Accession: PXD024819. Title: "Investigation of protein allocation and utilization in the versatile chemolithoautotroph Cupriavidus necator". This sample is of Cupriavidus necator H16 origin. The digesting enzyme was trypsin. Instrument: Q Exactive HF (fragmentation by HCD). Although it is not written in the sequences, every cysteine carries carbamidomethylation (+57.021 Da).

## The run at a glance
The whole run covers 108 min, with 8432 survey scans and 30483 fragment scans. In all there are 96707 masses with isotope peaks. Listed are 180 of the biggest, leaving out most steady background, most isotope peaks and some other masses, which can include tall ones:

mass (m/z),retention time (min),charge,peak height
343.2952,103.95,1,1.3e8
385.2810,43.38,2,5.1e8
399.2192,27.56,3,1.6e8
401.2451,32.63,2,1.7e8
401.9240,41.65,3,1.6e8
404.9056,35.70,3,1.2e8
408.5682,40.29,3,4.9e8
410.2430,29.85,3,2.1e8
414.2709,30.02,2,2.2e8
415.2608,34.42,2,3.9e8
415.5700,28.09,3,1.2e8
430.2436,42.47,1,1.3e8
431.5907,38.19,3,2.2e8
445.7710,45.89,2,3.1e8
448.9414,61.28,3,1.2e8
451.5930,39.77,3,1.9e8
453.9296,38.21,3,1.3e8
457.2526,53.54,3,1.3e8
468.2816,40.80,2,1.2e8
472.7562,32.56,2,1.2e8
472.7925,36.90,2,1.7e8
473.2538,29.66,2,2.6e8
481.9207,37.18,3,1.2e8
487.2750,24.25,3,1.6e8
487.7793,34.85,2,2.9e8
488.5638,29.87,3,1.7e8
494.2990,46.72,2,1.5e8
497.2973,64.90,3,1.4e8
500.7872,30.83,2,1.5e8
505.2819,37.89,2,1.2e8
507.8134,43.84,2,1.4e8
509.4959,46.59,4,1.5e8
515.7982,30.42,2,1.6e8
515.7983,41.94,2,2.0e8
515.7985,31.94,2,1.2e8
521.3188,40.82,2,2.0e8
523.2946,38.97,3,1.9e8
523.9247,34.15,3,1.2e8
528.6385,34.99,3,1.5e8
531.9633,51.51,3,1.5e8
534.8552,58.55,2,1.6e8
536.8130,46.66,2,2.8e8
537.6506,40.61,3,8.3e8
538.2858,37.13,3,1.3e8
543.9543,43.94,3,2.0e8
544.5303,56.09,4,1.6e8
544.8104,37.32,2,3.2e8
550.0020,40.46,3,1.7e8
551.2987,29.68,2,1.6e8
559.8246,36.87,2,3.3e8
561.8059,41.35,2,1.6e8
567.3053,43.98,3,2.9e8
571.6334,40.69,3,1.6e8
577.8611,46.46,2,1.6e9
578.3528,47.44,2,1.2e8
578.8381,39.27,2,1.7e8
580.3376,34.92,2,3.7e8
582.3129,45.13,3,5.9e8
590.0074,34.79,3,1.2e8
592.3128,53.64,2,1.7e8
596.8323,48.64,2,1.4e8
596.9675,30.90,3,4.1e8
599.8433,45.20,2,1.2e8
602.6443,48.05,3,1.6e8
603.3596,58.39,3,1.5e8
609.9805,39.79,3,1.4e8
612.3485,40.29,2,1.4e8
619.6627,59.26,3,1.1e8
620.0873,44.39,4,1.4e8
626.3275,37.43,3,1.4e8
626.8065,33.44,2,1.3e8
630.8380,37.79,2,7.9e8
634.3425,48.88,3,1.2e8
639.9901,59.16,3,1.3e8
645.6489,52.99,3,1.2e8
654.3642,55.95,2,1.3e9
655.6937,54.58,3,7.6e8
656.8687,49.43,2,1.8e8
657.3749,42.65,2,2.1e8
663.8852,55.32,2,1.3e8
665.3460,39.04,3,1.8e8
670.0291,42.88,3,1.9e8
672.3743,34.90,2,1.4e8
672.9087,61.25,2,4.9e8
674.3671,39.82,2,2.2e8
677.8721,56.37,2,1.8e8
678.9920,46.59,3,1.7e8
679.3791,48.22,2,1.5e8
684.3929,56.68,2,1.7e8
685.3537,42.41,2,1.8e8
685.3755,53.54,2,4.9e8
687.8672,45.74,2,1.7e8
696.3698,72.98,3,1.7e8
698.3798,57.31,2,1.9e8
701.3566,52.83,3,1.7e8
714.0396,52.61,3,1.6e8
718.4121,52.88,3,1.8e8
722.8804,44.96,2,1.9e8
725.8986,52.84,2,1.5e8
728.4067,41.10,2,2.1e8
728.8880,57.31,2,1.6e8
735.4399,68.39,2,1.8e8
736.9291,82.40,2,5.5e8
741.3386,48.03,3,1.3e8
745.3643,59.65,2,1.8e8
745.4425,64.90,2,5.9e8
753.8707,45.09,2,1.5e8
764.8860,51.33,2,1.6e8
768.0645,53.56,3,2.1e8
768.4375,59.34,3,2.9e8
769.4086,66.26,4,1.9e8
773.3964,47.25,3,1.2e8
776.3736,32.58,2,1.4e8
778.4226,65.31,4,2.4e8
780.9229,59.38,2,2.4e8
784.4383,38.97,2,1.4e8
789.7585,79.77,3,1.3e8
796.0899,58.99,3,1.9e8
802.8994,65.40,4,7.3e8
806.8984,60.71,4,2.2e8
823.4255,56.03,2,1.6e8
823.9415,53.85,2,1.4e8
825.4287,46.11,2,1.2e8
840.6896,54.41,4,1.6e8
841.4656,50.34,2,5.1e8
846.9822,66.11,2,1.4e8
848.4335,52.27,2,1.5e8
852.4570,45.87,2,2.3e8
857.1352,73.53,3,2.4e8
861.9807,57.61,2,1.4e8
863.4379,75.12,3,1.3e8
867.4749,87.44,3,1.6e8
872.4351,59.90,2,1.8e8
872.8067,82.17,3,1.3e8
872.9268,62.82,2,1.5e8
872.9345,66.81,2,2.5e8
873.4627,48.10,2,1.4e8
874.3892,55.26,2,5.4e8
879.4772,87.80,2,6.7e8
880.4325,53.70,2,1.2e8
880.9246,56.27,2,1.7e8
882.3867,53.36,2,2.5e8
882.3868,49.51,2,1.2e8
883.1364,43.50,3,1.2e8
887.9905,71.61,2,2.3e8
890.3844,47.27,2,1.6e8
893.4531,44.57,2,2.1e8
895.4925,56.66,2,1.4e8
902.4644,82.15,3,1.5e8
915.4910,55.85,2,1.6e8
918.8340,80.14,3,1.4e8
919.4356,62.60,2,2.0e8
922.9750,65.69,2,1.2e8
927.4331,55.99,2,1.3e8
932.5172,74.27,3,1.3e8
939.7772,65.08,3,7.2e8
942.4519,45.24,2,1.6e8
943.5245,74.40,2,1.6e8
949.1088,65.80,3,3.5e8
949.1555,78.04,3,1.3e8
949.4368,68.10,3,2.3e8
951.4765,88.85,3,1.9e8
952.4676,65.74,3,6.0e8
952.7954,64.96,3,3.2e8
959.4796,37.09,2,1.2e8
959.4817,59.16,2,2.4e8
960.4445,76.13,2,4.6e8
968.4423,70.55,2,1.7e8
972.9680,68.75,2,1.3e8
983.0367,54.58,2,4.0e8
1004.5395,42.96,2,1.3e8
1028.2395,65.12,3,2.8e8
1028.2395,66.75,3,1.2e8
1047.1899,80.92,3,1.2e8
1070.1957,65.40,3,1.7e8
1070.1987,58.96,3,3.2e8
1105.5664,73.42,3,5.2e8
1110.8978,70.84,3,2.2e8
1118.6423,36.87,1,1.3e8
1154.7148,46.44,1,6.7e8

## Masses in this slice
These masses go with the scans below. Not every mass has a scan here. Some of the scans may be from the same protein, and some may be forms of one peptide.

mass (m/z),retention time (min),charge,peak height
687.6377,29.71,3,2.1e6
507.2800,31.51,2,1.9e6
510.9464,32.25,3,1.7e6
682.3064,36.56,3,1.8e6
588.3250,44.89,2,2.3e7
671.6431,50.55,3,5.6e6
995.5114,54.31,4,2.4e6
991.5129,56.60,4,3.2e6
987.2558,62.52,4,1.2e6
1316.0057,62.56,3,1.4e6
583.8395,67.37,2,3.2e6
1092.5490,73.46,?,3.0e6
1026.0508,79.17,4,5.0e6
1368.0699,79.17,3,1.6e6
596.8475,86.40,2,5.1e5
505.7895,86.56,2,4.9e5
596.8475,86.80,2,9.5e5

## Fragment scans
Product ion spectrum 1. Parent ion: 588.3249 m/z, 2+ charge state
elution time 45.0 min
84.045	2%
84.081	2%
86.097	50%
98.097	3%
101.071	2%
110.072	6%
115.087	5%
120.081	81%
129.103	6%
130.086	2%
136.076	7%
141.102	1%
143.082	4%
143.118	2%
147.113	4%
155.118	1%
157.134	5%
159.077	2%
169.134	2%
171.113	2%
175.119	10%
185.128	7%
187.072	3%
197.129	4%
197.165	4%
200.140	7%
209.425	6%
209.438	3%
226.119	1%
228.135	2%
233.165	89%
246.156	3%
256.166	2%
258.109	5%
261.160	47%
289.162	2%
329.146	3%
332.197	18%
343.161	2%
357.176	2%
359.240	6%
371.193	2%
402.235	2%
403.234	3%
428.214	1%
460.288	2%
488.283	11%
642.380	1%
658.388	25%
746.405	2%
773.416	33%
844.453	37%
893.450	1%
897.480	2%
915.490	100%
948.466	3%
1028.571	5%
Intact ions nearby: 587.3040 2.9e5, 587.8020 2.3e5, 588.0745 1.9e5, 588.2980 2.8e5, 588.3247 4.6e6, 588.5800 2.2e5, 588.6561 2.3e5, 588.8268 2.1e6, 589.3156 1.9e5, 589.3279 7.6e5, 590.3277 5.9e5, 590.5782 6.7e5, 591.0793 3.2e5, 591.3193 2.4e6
Rank 1: FLAADAVELAR
Match probability: 99%
From: Transketolase, plasmid (cbbTP, P21726)
Fragment matches: 915.490 y9; 233.165 a2; 120.081 F immonium; 86.097 L/I immonium; 261.160 b2; 844.453 y8; 773.416 y7; 658.388 y6; 332.197 b3; 488.283 y4; 175.119 y1; 185.128 LA internal; 359.240 y3; 258.109 AAD internal; 157.134 LA-CO internal; 1028.571 y10; 115.087 AA-CO internal; 143.082 AA internal; 246.156 y2; 329.146 AADA internal; 403.234 b4; 187.072 AD internal; 84.045 E-H2O immonium; 256.166 LAA internal; 371.193 LAAD internal; 143.118 AV-CO internal; 159.077 AD-CO internal; 171.113 AV internal; 357.176 ADAV internal; 897.480 y9-H2O

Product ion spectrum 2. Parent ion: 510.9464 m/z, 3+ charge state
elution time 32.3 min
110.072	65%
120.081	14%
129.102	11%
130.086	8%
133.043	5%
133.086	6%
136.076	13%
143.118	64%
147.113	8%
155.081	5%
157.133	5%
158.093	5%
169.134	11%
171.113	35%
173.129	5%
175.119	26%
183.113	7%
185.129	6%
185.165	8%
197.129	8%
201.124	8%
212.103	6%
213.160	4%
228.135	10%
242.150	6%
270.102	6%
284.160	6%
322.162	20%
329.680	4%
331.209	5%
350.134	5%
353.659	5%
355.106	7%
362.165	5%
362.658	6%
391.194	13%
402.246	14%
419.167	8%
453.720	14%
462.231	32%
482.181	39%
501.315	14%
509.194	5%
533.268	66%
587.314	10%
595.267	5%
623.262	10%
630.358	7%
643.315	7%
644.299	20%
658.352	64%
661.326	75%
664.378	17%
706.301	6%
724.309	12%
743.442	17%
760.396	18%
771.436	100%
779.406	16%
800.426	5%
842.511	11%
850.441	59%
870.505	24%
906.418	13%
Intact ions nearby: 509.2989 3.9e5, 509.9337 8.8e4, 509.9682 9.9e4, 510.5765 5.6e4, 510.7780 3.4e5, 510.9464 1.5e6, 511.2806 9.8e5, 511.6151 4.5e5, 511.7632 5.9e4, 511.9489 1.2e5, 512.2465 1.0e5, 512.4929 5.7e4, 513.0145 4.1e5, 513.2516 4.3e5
Rank 1: SRETLALVQAASER
Match probability: 99%
From: Arsenate reductase (arsC2, Q0K5S8)
Fragment matches: 771.436 b7; 661.326 y6; 533.268 y5; 658.352 b6; 462.231 y4; 175.119 y1; 870.505 b8; 644.299 y6-NH3; 322.162 y6-H2O 2+; 760.396 y7; 743.442 a7; 391.194 y3; 842.511 a8; 587.314 b5; 228.135 VQ internal; 185.165 LV-CO internal; 643.315 y6-H2O; 630.358 a6; 185.129 LA internal; 158.093 y1-NH3; 157.133 LA-CO internal; 213.160 LV internal; 329.680 b6 2+
Likely co-fragmented peptide: AVADYVAGVR [z=2] - 171.113 b2; 242.150 b3; 331.209 y3; 402.246 y4; 501.315 y5; 664.378 y6; 779.406 y7; 850.441 y8

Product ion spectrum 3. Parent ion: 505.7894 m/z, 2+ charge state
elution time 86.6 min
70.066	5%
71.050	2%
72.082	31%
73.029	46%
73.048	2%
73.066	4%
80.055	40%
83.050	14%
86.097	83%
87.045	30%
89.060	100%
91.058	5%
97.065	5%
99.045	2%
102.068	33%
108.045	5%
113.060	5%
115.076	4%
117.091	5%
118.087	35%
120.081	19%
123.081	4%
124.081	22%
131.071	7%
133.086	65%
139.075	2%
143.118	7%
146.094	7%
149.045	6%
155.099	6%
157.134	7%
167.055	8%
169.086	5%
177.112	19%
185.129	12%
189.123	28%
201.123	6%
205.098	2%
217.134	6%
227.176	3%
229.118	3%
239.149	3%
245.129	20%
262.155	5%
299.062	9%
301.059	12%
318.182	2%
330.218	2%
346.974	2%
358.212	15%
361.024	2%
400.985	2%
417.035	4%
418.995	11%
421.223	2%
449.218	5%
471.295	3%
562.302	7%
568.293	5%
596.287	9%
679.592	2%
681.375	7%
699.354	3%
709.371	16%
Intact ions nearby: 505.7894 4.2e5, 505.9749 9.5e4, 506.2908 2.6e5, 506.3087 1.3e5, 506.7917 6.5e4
Rank 1: FGFPFILAV
Match probability: 80%
Could also be: something unlisted [20%]
From: 2-oxo-4-hydroxy-4-carboxy-5-ureidoimidazoline decarboxylase (URAD, A0A1K0J6S4), if the peptide is right
Fragment matches: 86.097 L/I immonium; 118.087 y1; 72.082 V immonium; 189.123 y2; 120.081 F immonium; 709.371 b6; 358.212 PFI internal; 596.287 b5; 681.375 a6; 70.066 P immonium; 568.293 a5; 449.218 b4; 471.295 PFIL internal; 421.223 a4; 205.098 b2

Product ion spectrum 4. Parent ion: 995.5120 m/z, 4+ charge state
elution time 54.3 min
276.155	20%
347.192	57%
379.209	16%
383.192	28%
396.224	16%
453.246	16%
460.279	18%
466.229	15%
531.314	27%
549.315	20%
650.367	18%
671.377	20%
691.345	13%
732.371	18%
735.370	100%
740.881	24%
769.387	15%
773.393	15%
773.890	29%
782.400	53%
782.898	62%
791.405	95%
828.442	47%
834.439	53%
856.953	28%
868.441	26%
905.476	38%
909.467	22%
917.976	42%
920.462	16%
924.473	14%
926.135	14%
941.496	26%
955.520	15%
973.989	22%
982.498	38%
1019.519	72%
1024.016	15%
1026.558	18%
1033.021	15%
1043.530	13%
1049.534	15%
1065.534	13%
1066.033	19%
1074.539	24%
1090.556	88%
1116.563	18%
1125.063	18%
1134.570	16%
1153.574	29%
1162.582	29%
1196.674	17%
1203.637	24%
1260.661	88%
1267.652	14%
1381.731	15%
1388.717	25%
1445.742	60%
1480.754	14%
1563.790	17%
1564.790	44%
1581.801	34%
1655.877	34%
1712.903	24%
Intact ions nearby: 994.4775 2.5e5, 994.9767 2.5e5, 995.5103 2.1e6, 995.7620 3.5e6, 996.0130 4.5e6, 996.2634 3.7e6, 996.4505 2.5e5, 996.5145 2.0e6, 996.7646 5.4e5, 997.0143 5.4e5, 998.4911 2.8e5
Rank 1: QLHAVTPGHPEVDVTPGVETTTGPLGQGLANAVGM[+15.9949]ALAEK
Match probability: 99%
From: Transketolase, plasmid (cbbTP, P21726)
Fragment matches: 735.370 y7; 791.405 b15 2+; 1090.556 y11; 1260.661 y13; 1019.519 y10; 782.898 b15-NH3 2+; 1445.742 y15; 347.192 y3; 834.439 y8; 782.400 b15-H2O 2+; 828.442 y17 2+; 917.976 b18 2+; 982.498 b19 2+; 905.476 y9; 1581.801 b15; 1655.877 y17; 1162.582 b23 2+; 1153.574 b23-H2O 2+; 856.953 y18 2+; 383.192 PGVE internal; 531.314 y5; 868.441 b17 2+; 941.496 b9; 1388.717 y14; 740.881 b14 2+; 1074.539 b21-H2O 2+; 1203.637 y12; 1712.903 y18; 973.989 b19-NH3 2+; 909.467 b18-NH3 2+; 671.377 y7-CH4SO; 549.315 b5; 276.155 y2; 460.279 y4; 1125.063 b22-H2O 2+; 650.367 b6; 1026.558 y11-CH4SO; 732.371 b14-NH3 2+; 1563.790 b15-H2O; 379.209 b3; 396.224 PLGQ internal; 453.246 y9 2+; 1033.021 b20 2+; 1024.016 b20-H2O 2+; 955.520 y10-CH4SO; 1267.652 b25 2+; 926.135 b28 3+; 1480.754 b14; 924.473 b9-NH3; 691.345 b13 2+

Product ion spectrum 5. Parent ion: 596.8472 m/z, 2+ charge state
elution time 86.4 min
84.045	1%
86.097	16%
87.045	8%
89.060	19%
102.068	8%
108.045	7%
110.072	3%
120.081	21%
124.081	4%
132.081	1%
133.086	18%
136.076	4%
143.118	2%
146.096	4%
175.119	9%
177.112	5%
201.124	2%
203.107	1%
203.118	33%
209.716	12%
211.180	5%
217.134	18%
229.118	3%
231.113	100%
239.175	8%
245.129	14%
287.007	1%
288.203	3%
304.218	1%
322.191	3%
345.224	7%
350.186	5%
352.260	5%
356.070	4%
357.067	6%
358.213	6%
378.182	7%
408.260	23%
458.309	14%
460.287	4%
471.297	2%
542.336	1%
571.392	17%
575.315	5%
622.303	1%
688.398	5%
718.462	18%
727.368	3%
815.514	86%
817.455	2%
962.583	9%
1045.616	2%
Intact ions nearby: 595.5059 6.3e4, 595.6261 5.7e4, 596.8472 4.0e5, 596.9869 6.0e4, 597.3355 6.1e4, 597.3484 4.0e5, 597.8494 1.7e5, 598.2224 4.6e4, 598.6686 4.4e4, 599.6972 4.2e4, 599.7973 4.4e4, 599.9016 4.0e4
Rank 1: [+26.0157]-FGFPFILAVR
Match probability: 75%
Could also be: something unlisted [25%]
From: 2-oxo-4-hydroxy-4-carboxy-5-ureidoimidazoline decarboxylase (URAD, A0A1K0J6S4), if the peptide is right
Fragment matches: 231.113 b2; 815.514 y7; 203.118 a2; 408.260 y7 2+; 120.081 F immonium; 718.462 y6; 217.134 FP-CO internal; 571.392 y5; 86.097 L/I immonium; 245.129 FP internal; 458.309 y4; 962.583 y8; 175.119 y1; 378.182 b3; 345.224 y3; 358.213 PFI internal; 350.186 a3; 146.096 a1; 471.297 PFIL internal; 542.336 PFILA internal; 622.303 b5

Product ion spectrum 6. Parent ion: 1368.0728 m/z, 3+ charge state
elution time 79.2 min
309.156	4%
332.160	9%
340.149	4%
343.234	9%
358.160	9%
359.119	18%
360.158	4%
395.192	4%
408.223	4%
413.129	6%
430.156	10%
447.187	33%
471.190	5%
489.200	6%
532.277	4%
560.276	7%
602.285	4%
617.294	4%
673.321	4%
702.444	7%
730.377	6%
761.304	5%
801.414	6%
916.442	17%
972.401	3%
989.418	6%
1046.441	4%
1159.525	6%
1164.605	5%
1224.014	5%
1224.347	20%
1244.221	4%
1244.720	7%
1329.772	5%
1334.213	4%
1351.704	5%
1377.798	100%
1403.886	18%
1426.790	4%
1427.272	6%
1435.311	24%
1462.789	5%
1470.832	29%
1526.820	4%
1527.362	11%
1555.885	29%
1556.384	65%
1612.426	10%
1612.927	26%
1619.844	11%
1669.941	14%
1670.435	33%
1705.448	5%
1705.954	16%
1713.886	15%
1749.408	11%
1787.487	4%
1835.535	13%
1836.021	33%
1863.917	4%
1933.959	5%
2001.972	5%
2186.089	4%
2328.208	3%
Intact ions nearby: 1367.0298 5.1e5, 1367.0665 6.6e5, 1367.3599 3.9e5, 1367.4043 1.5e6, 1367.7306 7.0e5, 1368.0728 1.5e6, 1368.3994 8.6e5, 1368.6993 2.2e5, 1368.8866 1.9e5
Rank 1: DNEAPYADLGLADPGLTEAELLAAVADNPILLQRPVVVR as its M+3 isotope
Match probability: 90%
From: Arsenate reductase (arsC2, Q0K5S8)
Fragment matches: 1377.798 y26 2+; 1556.384 y30 2+ isotope; 1836.021 y35 2+ isotope; 447.187 PYAD internal; 1670.435 y32 2+ isotope; 1470.832 y28 2+; 1555.885 y30 2+; 1612.927 y31 2+ isotope; 1435.311 y27 2+; 1403.886 y12; 359.119 b3; 1705.954 y33 2+ isotope; 1669.941 y32 2+; 1835.535 y35 2+; 1527.362 y29 2+; 1612.426 y31 2+; 430.156 b4; 332.160 APY internal; 1244.720 y23 2+ isotope; 702.444 y12 2+; 413.129 b4-NH3; 1159.525 b11; 989.418 b9; 1705.448 y33 2+; 761.304 b7; 617.294 PYADLG internal; 1046.441 b10; 1244.221 y23 2+; 1426.790 y27-NH3 2+; 972.401 b9-NH3

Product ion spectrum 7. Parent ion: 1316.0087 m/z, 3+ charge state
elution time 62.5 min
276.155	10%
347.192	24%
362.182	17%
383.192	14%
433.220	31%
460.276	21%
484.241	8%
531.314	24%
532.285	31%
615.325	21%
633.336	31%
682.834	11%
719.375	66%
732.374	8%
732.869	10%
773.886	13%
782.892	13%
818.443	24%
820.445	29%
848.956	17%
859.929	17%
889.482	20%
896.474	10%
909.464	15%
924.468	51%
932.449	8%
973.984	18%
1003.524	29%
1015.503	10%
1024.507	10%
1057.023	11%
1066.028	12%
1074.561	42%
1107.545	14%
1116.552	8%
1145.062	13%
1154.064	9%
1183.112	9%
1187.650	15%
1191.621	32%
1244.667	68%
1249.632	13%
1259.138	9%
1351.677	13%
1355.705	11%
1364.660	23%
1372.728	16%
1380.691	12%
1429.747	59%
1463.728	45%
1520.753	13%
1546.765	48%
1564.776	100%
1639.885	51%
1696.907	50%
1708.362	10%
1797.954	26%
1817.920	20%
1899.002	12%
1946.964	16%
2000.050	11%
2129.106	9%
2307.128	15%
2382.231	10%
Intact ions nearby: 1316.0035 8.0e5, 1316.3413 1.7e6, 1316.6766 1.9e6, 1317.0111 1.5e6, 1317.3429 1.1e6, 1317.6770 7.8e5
Against scan 4, this peptide measures about 33.01 Da lighter. Recurring here: that scan's y2, y3, y4 and y5.
Rank 1: [-17.0265]-QLHAVTPGHPEVDVTPGVETTTGPLGQGLANAVGMALAEK
Match probability: 99%
From: Transketolase, plasmid (cbbTP, P21726)
Fragment matches: 1564.776 b15; 1244.667 y13; 719.375 y7; 1429.747 y15; 924.468 b9; 1639.885 y17; 1696.907 y18; 1546.765 b15-H2O; 1463.728 b14; 1074.561 y11; 1191.621 y25 2+; 532.285 b5; 633.336 b6; 433.220 b4; 1003.524 y10; 820.445 y17 2+; 1797.954 y19; 347.192 y3; 818.443 y8; 531.314 y5; 1364.660 b13; 615.325 b6-H2O; 460.276 y4; 1817.920 b18; 889.482 y9; 973.984 b19 2+; 848.956 y18 2+; 859.929 b17 2+; 362.182 b3; 1372.728 y14; 1946.964 b19; 909.464 b18 2+; 1187.650 y12; 2307.128 b23; 383.192 PGVE internal; 1145.062 b23-H2O 2+; 782.892 b15 2+; 1249.632 b12; 773.886 b15-H2O 2+; 1520.753 b31-NH3 2+; 1351.677 b27 2+; 1066.028 b21-H2O 2+; 1899.002 y20; 682.834 b13 2+; 2000.050 y21; 1355.705 y14-NH3; 1024.507 b20 2+; 276.155 y2; 1015.503 b20-H2O 2+; 1708.362 b35 2+; 896.474 a9; 2382.231 y25; 732.869 b14 2+ isotope; 2129.106 y22; 1154.064 b23 2+; 1259.138 b25 2+; 1183.112 y25-NH3 2+; 732.374 b14 2+; 1116.552 b22-H2O 2+; 484.241 PGVET internal

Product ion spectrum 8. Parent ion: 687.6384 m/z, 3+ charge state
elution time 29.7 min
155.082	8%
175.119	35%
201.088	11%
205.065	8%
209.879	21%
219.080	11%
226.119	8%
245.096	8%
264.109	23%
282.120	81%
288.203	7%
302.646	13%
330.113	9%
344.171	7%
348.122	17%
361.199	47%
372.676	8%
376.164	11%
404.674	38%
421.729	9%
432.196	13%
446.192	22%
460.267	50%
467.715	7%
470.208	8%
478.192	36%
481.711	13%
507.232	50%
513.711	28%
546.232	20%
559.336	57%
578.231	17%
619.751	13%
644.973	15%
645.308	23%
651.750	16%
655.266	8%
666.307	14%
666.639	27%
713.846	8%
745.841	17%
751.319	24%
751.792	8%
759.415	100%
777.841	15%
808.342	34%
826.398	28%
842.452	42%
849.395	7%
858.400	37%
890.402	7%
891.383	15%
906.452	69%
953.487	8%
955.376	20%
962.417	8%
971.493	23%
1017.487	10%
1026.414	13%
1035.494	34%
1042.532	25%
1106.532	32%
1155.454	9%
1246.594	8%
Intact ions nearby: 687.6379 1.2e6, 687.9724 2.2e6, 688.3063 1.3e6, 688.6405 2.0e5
Rank 1: SGHPGAPM[+31.9898]GMAEM[+15.9949]AEVVWR
Match probability: 45%
Could also be: SGHPGAPMGM[+31.9898]AEM[+15.9949]AEVVWR [40%]
These differ only in where the modification sits.
From: Transketolase, plasmid (cbbTP, P21726)
Fragment matches, assuming the first: 759.415 y6; 282.120 b3; 906.452 y7; 559.336 y4; 507.232 b6; 460.267 y3; 361.199 y2; 842.452 y7-CH4SO; 858.400 y16-CH4SO 2+; 478.192 b10 2+; 175.119 y1; 1035.494 y8; 1106.532 y9; 513.711 b11 2+; 666.639 parent-CH4SO 3+ isotope; 1042.532 y9-CH4SO; 264.109 b3-H2O; 971.493 y8-CH4SO; 955.376 b10; 348.122 AEM[+15.9949] internal; 578.231 b12 2+; 745.841 y13-CH4SO 2+; 651.750 b13 2+; 777.841 y13 2+; 666.307 parent-CH4SO 3+; 302.646 b7 2+; 1026.414 b11; 201.088 AE internal; 219.080 M[+15.9949]A internal; 1017.487 y8-H2O; 330.113 AEM[+15.9949]-H2O internal; 1155.454 b12; 226.119 PGA internal; 155.082 PG internal; 751.792 b15 2+; 890.402 y16 2+; 344.171 y2-NH3

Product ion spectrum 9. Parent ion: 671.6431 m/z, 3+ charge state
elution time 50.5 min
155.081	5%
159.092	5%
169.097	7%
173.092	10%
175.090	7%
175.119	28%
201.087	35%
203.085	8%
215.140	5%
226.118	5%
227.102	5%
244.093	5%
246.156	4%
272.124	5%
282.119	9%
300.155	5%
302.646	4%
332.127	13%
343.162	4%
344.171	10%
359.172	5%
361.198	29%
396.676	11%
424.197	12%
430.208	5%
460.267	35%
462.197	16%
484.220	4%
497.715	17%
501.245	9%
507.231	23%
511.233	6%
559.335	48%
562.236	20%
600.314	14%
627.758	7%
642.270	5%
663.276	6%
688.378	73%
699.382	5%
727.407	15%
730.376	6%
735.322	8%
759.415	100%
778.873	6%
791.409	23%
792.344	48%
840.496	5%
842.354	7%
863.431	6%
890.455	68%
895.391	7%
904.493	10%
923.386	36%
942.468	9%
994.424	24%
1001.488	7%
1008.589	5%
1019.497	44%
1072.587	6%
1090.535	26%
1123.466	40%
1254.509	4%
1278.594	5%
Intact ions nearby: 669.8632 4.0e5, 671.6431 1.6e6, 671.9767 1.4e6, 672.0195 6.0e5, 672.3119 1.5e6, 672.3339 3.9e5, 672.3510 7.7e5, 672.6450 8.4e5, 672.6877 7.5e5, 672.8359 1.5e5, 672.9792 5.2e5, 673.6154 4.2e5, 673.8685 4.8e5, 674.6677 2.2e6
Rank 1: SGHPGAPMGMAEMAEVVWR
Match probability: 99%
From: Transketolase, plasmid (cbbTP, P21726)
Fragment matches: 759.415 y6; 688.378 y5; 890.455 y7; 559.335 y4; 792.344 b9; 1019.497 y8; 1123.466 b12; 923.386 b10; 201.087 AE internal; 460.267 y3; 361.198 y2; 175.119 y1; 1090.535 y9; 994.424 b11; 507.231 b6; 562.236 b12 2+; 497.715 b11 2+; 462.197 b10 2+; 332.127 MAE internal; 396.676 b9 2+; 173.092 AE-CO internal; 344.171 y2-NH3; 282.119 b3; 501.245 y8-H2O 2+; 203.085 MA internal; 735.322 b8; 895.391 a10; 175.090 MA-CO internal; 627.758 b13 2+; 169.097 AP internal; 1001.488 y8-H2O; 663.276 b14 2+; 511.233 PGAPMG internal; 1278.594 y11; 159.092 W immonium; 226.118 PGA internal; 155.081 PG internal; 300.155 AEV internal; 1254.509 b13; 302.646 b7 2+

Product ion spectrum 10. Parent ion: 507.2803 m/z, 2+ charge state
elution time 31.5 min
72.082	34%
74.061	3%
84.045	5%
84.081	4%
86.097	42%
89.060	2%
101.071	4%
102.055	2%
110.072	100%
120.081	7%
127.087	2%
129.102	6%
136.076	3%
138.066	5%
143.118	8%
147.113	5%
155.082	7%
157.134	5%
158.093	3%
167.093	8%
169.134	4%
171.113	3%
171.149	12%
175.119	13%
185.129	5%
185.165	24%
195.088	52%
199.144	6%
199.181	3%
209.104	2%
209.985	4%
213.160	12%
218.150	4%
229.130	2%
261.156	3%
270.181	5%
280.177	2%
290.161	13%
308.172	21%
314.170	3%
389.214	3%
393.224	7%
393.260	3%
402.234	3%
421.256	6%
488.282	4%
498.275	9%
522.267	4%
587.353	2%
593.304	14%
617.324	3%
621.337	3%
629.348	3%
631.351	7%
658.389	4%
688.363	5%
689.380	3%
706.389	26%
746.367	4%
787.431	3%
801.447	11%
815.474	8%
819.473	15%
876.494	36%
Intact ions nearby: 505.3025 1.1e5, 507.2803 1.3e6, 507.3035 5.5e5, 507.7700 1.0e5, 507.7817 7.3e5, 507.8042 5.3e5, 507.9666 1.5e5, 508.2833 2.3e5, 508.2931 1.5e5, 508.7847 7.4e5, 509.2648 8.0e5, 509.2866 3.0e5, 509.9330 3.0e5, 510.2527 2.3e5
Rank 1: HGIIAEFAR
Match probability: 99%
From: 2-oxo-4-hydroxy-4-carboxy-5-ureidoimidazoline decarboxylase (URAD, A0A1K0J6S4)
Fragment matches: 110.072 H immonium; 195.088 b2; 86.097 L/I immonium; 876.494 y8; 706.389 y6; 308.172 b3; 819.473 y7; 593.304 y5; 290.161 b3-H2O; 175.119 y1; 498.275 parent-H2O 2+; 143.118 GI-CO internal; 167.093 a2; 393.224 y3; 120.081 F immonium; 421.256 b4; 84.045 E-H2O immonium; 185.129 IA internal; 157.134 IA-CO internal; 522.267 y4; 171.113 GI internal; 621.337 b6; 393.260 a4; 158.093 y1-NH3; 314.170 IAE internal; 280.177 a3; 229.130 y2-NH3; 102.055 E immonium

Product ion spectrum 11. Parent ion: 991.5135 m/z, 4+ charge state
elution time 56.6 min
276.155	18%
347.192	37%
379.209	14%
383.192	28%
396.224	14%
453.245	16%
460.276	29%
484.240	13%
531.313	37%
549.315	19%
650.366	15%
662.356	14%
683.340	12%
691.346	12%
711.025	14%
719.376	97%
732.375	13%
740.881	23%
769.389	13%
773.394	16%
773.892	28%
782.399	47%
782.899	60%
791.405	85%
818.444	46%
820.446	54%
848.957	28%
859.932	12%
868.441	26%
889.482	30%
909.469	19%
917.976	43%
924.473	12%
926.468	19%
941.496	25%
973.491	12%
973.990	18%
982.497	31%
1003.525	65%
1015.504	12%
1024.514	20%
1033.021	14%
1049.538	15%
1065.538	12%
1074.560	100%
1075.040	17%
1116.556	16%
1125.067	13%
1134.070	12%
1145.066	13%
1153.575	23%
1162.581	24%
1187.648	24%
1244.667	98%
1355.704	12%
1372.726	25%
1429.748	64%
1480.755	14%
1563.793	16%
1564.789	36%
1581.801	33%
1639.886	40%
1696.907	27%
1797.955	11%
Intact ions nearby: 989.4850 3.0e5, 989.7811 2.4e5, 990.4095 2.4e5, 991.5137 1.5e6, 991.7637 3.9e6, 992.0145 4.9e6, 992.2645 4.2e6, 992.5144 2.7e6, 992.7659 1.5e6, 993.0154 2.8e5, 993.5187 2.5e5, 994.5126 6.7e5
Against scan 4, this peptide measures about 15.99 Da lighter. The peaks in common include scan 4's b18 2+, b19 2+, b20 2+, b23 2+, y2, y3, y4 and y5. Shifted by that mass: that scan's y7 to 719.376, y8 to 818.444, y9 to 889.482, y10 to 1003.525, y11 to 1074.560.
Rank 1: QLHAVTPGHPEVDVTPGVETTTGPLGQGLANAVGMALAEK
Match probability: 99%
From: Transketolase, plasmid (cbbTP, P21726)
Fragment matches: 1074.560 y11; 1244.667 y13; 719.376 y7; 791.405 b15 2+; 1003.525 y10; 1429.748 y15; 782.899 b15-NH3 2+; 820.446 y17 2+; 782.399 b15-H2O 2+; 818.444 y8; 917.976 b18 2+; 1639.886 y17; 531.313 y5; 347.192 y3; 1564.789 b15-NH3; 1581.801 b15; 982.497 b19 2+; 889.482 y9; 460.276 y4; 848.957 y18 2+; 383.192 PGVE internal; 1696.907 y18; 868.441 b17 2+; 941.496 b9; 1372.726 y14; 1162.581 b23 2+; 1187.648 y12; 740.881 b14 2+; 1153.575 b23-H2O 2+; 1024.514 b20-NH3 2+; 909.469 b18-NH3 2+; 549.315 b5; 973.990 b19-NH3 2+; 276.155 y2; 1075.040 b21-NH3 2+; 453.245 PLGQG internal; 1563.793 b15-H2O; 650.366 b6; 1480.755 b14; 379.209 b3; 1033.021 b20 2+; 662.356 y6; 396.224 PLGQ internal; 484.240 PGVET internal; 732.375 b14-NH3 2+; 1125.067 b22-H2O 2+; 924.473 b9-NH3; 973.491 b19-H2O 2+; 1355.704 y14-NH3; 691.346 b13 2+; 859.932 b17-NH3 2+; 1134.070 b22 2+; 1797.955 y19

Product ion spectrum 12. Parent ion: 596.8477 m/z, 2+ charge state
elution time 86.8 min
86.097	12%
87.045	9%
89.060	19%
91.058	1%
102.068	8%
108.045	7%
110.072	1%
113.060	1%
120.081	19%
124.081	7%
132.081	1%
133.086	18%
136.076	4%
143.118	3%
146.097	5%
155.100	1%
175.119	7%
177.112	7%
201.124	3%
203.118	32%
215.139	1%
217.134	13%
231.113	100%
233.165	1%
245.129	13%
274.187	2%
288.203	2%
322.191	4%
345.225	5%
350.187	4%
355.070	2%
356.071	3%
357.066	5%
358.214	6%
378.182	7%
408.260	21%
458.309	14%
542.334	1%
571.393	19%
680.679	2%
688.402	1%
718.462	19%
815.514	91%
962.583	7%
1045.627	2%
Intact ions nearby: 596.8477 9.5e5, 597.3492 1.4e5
Rank 1: [+26.0157]-FGFPFILAVR
Match probability: 75%
Could also be: something unlisted [25%]
From: 2-oxo-4-hydroxy-4-carboxy-5-ureidoimidazoline decarboxylase (URAD, A0A1K0J6S4), if the peptide is right
Fragment matches: 231.113 b2; 815.514 y7; 203.118 a2; 408.260 y7 2+; 718.462 y6; 571.393 y5; 120.081 F immonium; 458.309 y4; 245.129 FP internal; 217.134 FP-CO internal; 86.097 L/I immonium; 962.583 y8; 378.182 b3; 175.119 y1; 358.214 PFI internal; 345.225 y3; 146.097 a1; 350.187 a3; 274.187 y2; 542.334 PFILA internal

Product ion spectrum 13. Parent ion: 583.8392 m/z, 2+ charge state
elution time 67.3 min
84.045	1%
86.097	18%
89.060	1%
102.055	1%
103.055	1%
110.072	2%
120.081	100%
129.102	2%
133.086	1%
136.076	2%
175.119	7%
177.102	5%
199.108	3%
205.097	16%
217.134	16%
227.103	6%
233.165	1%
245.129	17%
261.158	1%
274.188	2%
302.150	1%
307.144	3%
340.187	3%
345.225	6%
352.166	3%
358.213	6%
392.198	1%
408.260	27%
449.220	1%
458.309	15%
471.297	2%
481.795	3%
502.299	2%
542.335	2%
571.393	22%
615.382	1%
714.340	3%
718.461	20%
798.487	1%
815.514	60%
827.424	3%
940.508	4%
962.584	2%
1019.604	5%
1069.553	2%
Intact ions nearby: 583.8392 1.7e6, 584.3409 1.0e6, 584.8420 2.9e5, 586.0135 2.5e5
Rank 1: FGFPFILAVR
Match probability: 99%
From: 2-oxo-4-hydroxy-4-carboxy-5-ureidoimidazoline decarboxylase (URAD, A0A1K0J6S4)
Fragment matches: 120.081 F immonium; 815.514 y7; 408.260 y7 2+; 571.393 y5; 718.461 y6; 86.097 L/I immonium; 245.129 FP internal; 205.097 b2; 217.134 FP-CO internal; 458.309 y4; 175.119 y1; 345.225 y3; 358.213 PFI internal; 1019.604 y9; 177.102 a2; 481.795 y8 2+; 352.166 b3; 962.584 y8; 542.335 PFILA internal; 274.188 y2; 471.297 PFIL internal; 261.158 FI internal; 233.165 FI-CO internal; 798.487 y7-NH3; 392.198 FPF internal; 302.150 GFP internal; 449.220 b4

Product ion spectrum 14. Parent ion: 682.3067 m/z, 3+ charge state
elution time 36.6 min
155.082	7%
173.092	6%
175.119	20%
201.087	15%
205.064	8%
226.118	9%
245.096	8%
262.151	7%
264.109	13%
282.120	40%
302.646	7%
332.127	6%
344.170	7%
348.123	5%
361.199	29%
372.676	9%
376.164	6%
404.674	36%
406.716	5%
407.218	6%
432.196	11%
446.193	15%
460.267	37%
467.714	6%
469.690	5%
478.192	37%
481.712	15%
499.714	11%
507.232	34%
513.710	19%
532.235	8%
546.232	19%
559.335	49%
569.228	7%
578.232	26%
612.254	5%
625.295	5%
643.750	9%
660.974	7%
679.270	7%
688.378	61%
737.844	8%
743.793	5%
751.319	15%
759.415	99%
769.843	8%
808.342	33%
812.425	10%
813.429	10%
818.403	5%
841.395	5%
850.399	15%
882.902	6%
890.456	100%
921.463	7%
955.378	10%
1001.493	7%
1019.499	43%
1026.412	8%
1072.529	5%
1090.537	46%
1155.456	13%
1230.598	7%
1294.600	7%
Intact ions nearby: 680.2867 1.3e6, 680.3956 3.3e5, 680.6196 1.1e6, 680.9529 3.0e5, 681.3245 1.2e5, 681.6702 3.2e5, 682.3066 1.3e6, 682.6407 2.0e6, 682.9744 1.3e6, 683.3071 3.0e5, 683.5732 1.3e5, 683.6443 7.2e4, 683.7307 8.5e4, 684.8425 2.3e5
Against scan 9, this peptide measures about 31.99 Da heavier. Shared peaks include that scan's y2, y3, y4, y5, y6, y7, y8 and y9. Moved by the same mass, divided by the ion's charge: that scan's b10 to 955.378, b10 2+ to 478.192, b11 to 1026.412, b11 2+ to 513.710, b12 to 1155.456.
Rank 1: SGHPGAPM[+15.9949]GM[+15.9949]AEMAEVVWR
Match probability: 99%
From: Transketolase, plasmid (cbbTP, P21726)
Fragment matches: 890.456 y7; 759.415 y6; 688.378 y5; 559.335 y4; 1090.537 y9; 1019.499 y8; 282.120 b3; 478.192 b10 2+; 460.267 y3; 404.674 b9 2+; 507.232 b6; 808.342 b9; 361.199 y2; 578.232 b12 2+; 175.119 y1; 513.710 b11 2+; 751.319 b8; 201.087 AE internal; 264.109 b3-H2O; 1155.456 b12; 955.378 b10; 226.118 PGA internal; 643.750 b13 2+; 205.064 M[+15.9949]G internal; 1026.412 b11; 769.843 y13 2+; 737.844 y13-CH4SO 2+; 245.096 PM[+15.9949] internal; 1001.493 y8-H2O; 302.646 b7 2+; 155.082 PG internal; 569.228 b12-H2O 2+; 1230.598 y11-CH4SO; 1294.600 y11; 660.974 parent-CH4SO 3+; 344.170 y2-NH3; 679.270 b14 2+; 376.164 b8 2+; 332.127 AEM internal; 173.092 AE-CO internal; 348.123 M[+15.9949]AE internal; 1072.529 y9-H2O; 743.793 b15 2+

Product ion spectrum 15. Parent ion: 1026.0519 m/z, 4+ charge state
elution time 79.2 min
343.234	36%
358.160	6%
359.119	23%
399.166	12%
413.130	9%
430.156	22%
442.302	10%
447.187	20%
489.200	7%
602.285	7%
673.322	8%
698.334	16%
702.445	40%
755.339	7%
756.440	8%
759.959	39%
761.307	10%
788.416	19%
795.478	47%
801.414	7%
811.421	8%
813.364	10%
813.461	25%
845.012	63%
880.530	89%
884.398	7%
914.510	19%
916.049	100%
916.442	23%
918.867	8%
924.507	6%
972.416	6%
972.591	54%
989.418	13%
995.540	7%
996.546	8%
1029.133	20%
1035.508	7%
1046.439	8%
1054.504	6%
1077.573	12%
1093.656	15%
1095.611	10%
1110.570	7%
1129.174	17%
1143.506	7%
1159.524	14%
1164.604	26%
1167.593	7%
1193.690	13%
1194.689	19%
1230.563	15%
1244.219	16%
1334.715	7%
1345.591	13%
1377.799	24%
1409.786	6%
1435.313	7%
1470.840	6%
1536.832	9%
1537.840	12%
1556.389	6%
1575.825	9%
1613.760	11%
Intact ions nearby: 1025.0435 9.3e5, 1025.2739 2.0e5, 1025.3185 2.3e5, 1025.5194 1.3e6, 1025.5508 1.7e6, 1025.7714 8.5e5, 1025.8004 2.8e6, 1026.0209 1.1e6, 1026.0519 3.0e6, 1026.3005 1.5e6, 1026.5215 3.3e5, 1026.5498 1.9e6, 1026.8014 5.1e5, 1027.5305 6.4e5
Rank 1: DNEAPYADLGLADPGLTEAELLAAVADNPILLQRPVVVR as its M+2 isotope
Match probability: 99%
From: Arsenate reductase (arsC2, Q0K5S8)
Fragment matches: 916.049 y17 2+; 880.530 y16 2+; 845.012 y15 2+; 972.591 y18 2+; 795.478 y14 2+; 702.445 y12 2+; 759.959 y13 2+; 1377.799 y26 2+; 359.119 b3; 430.156 b4; 447.187 PYAD internal; 1029.133 y19 2+; 1129.174 y21 2+; 1244.219 y23 2+; 1093.656 y20 2+; 1230.563 b12; 1159.524 b11; 989.418 b9; 1345.591 b13; 1193.690 y22 2+; 761.307 b7; 413.130 b4-NH3; 918.867 y26 3+; 1046.439 b10; 1435.313 y27 2+; 1470.840 y28 2+

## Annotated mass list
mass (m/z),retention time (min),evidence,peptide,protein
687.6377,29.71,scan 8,SGHPGAPM[+31.9898]GMAEM[+15.9949]AEVVWR (site uncertain),cbbTP
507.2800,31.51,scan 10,HGIIAEFAR,URAD
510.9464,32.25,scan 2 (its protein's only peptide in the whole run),SRETLALVQAASER,arsC2 (rests on one peptide)
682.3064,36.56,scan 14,SGHPGAPM[+15.9949]GM[+15.9949]AEMAEVVWR,cbbTP
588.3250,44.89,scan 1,FLAADAVELAR,cbbTP
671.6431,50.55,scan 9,SGHPGAPMGMAEMAEVVWR,cbbTP
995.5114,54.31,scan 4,QLHAVTPGHPEVDVTPGVETTTGPLGQGLANAVGM[+15.9949]ALAEK,cbbTP
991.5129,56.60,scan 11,QLHAVTPGHPEVDVTPGVETTTGPLGQGLANAVGMALAEK,cbbTP
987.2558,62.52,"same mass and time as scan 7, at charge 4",[-17.0265]-QLHAVTPGHPEVDVTPGVETTTGPLGQGLANAVGMALAEK,cbbTP
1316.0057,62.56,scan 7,[-17.0265]-QLHAVTPGHPEVDVTPGVETTTGPLGQGLANAVGMALAEK,cbbTP
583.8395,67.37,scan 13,FGFPFILAVR,URAD
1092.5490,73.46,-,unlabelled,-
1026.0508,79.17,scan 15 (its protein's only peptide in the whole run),DNEAPYADLGLADPGLTEAELLAAVADNPILLQRPVVVR as its M+2 isotope,arsC2 (rests on one peptide)
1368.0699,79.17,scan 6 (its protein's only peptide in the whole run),DNEAPYADLGLADPGLTEAELLAAVADNPILLQRPVVVR as its M+3 isotope,arsC2 (rests on one peptide)
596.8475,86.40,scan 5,[+26.0157]-FGFPFILAVR (uncertain),"URAD, if the peptide is right"
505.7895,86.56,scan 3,FGFPFILAV (uncertain),"URAD, if the peptide is right"
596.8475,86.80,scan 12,[+26.0157]-FGFPFILAVR (uncertain),"URAD, if the peptide is right"

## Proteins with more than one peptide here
- Scans 1, 4, 7, 8, 9, 11 and 14: 3 peptides of Transketolase, plasmid (cbbTP, P21726). These scans cover residues 19-48 and 98-137 of its 670 residues.
- Scans 2, 6 and 15: 2 peptides of Arsenate reductase (arsC2, Q0K5S8). These scans cover residues 13-26 and 63-101 of its 119 residues.
- Scans 10 and 13: 2 peptides of 2-oxo-4-hydroxy-4-carboxy-5-ureidoimidazoline decarboxylase (URAD, A0A1K0J6S4). These scans cover residues 119-128 and 133-141 of its 172 residues. Scans 3, 5 and 12 may belong here too.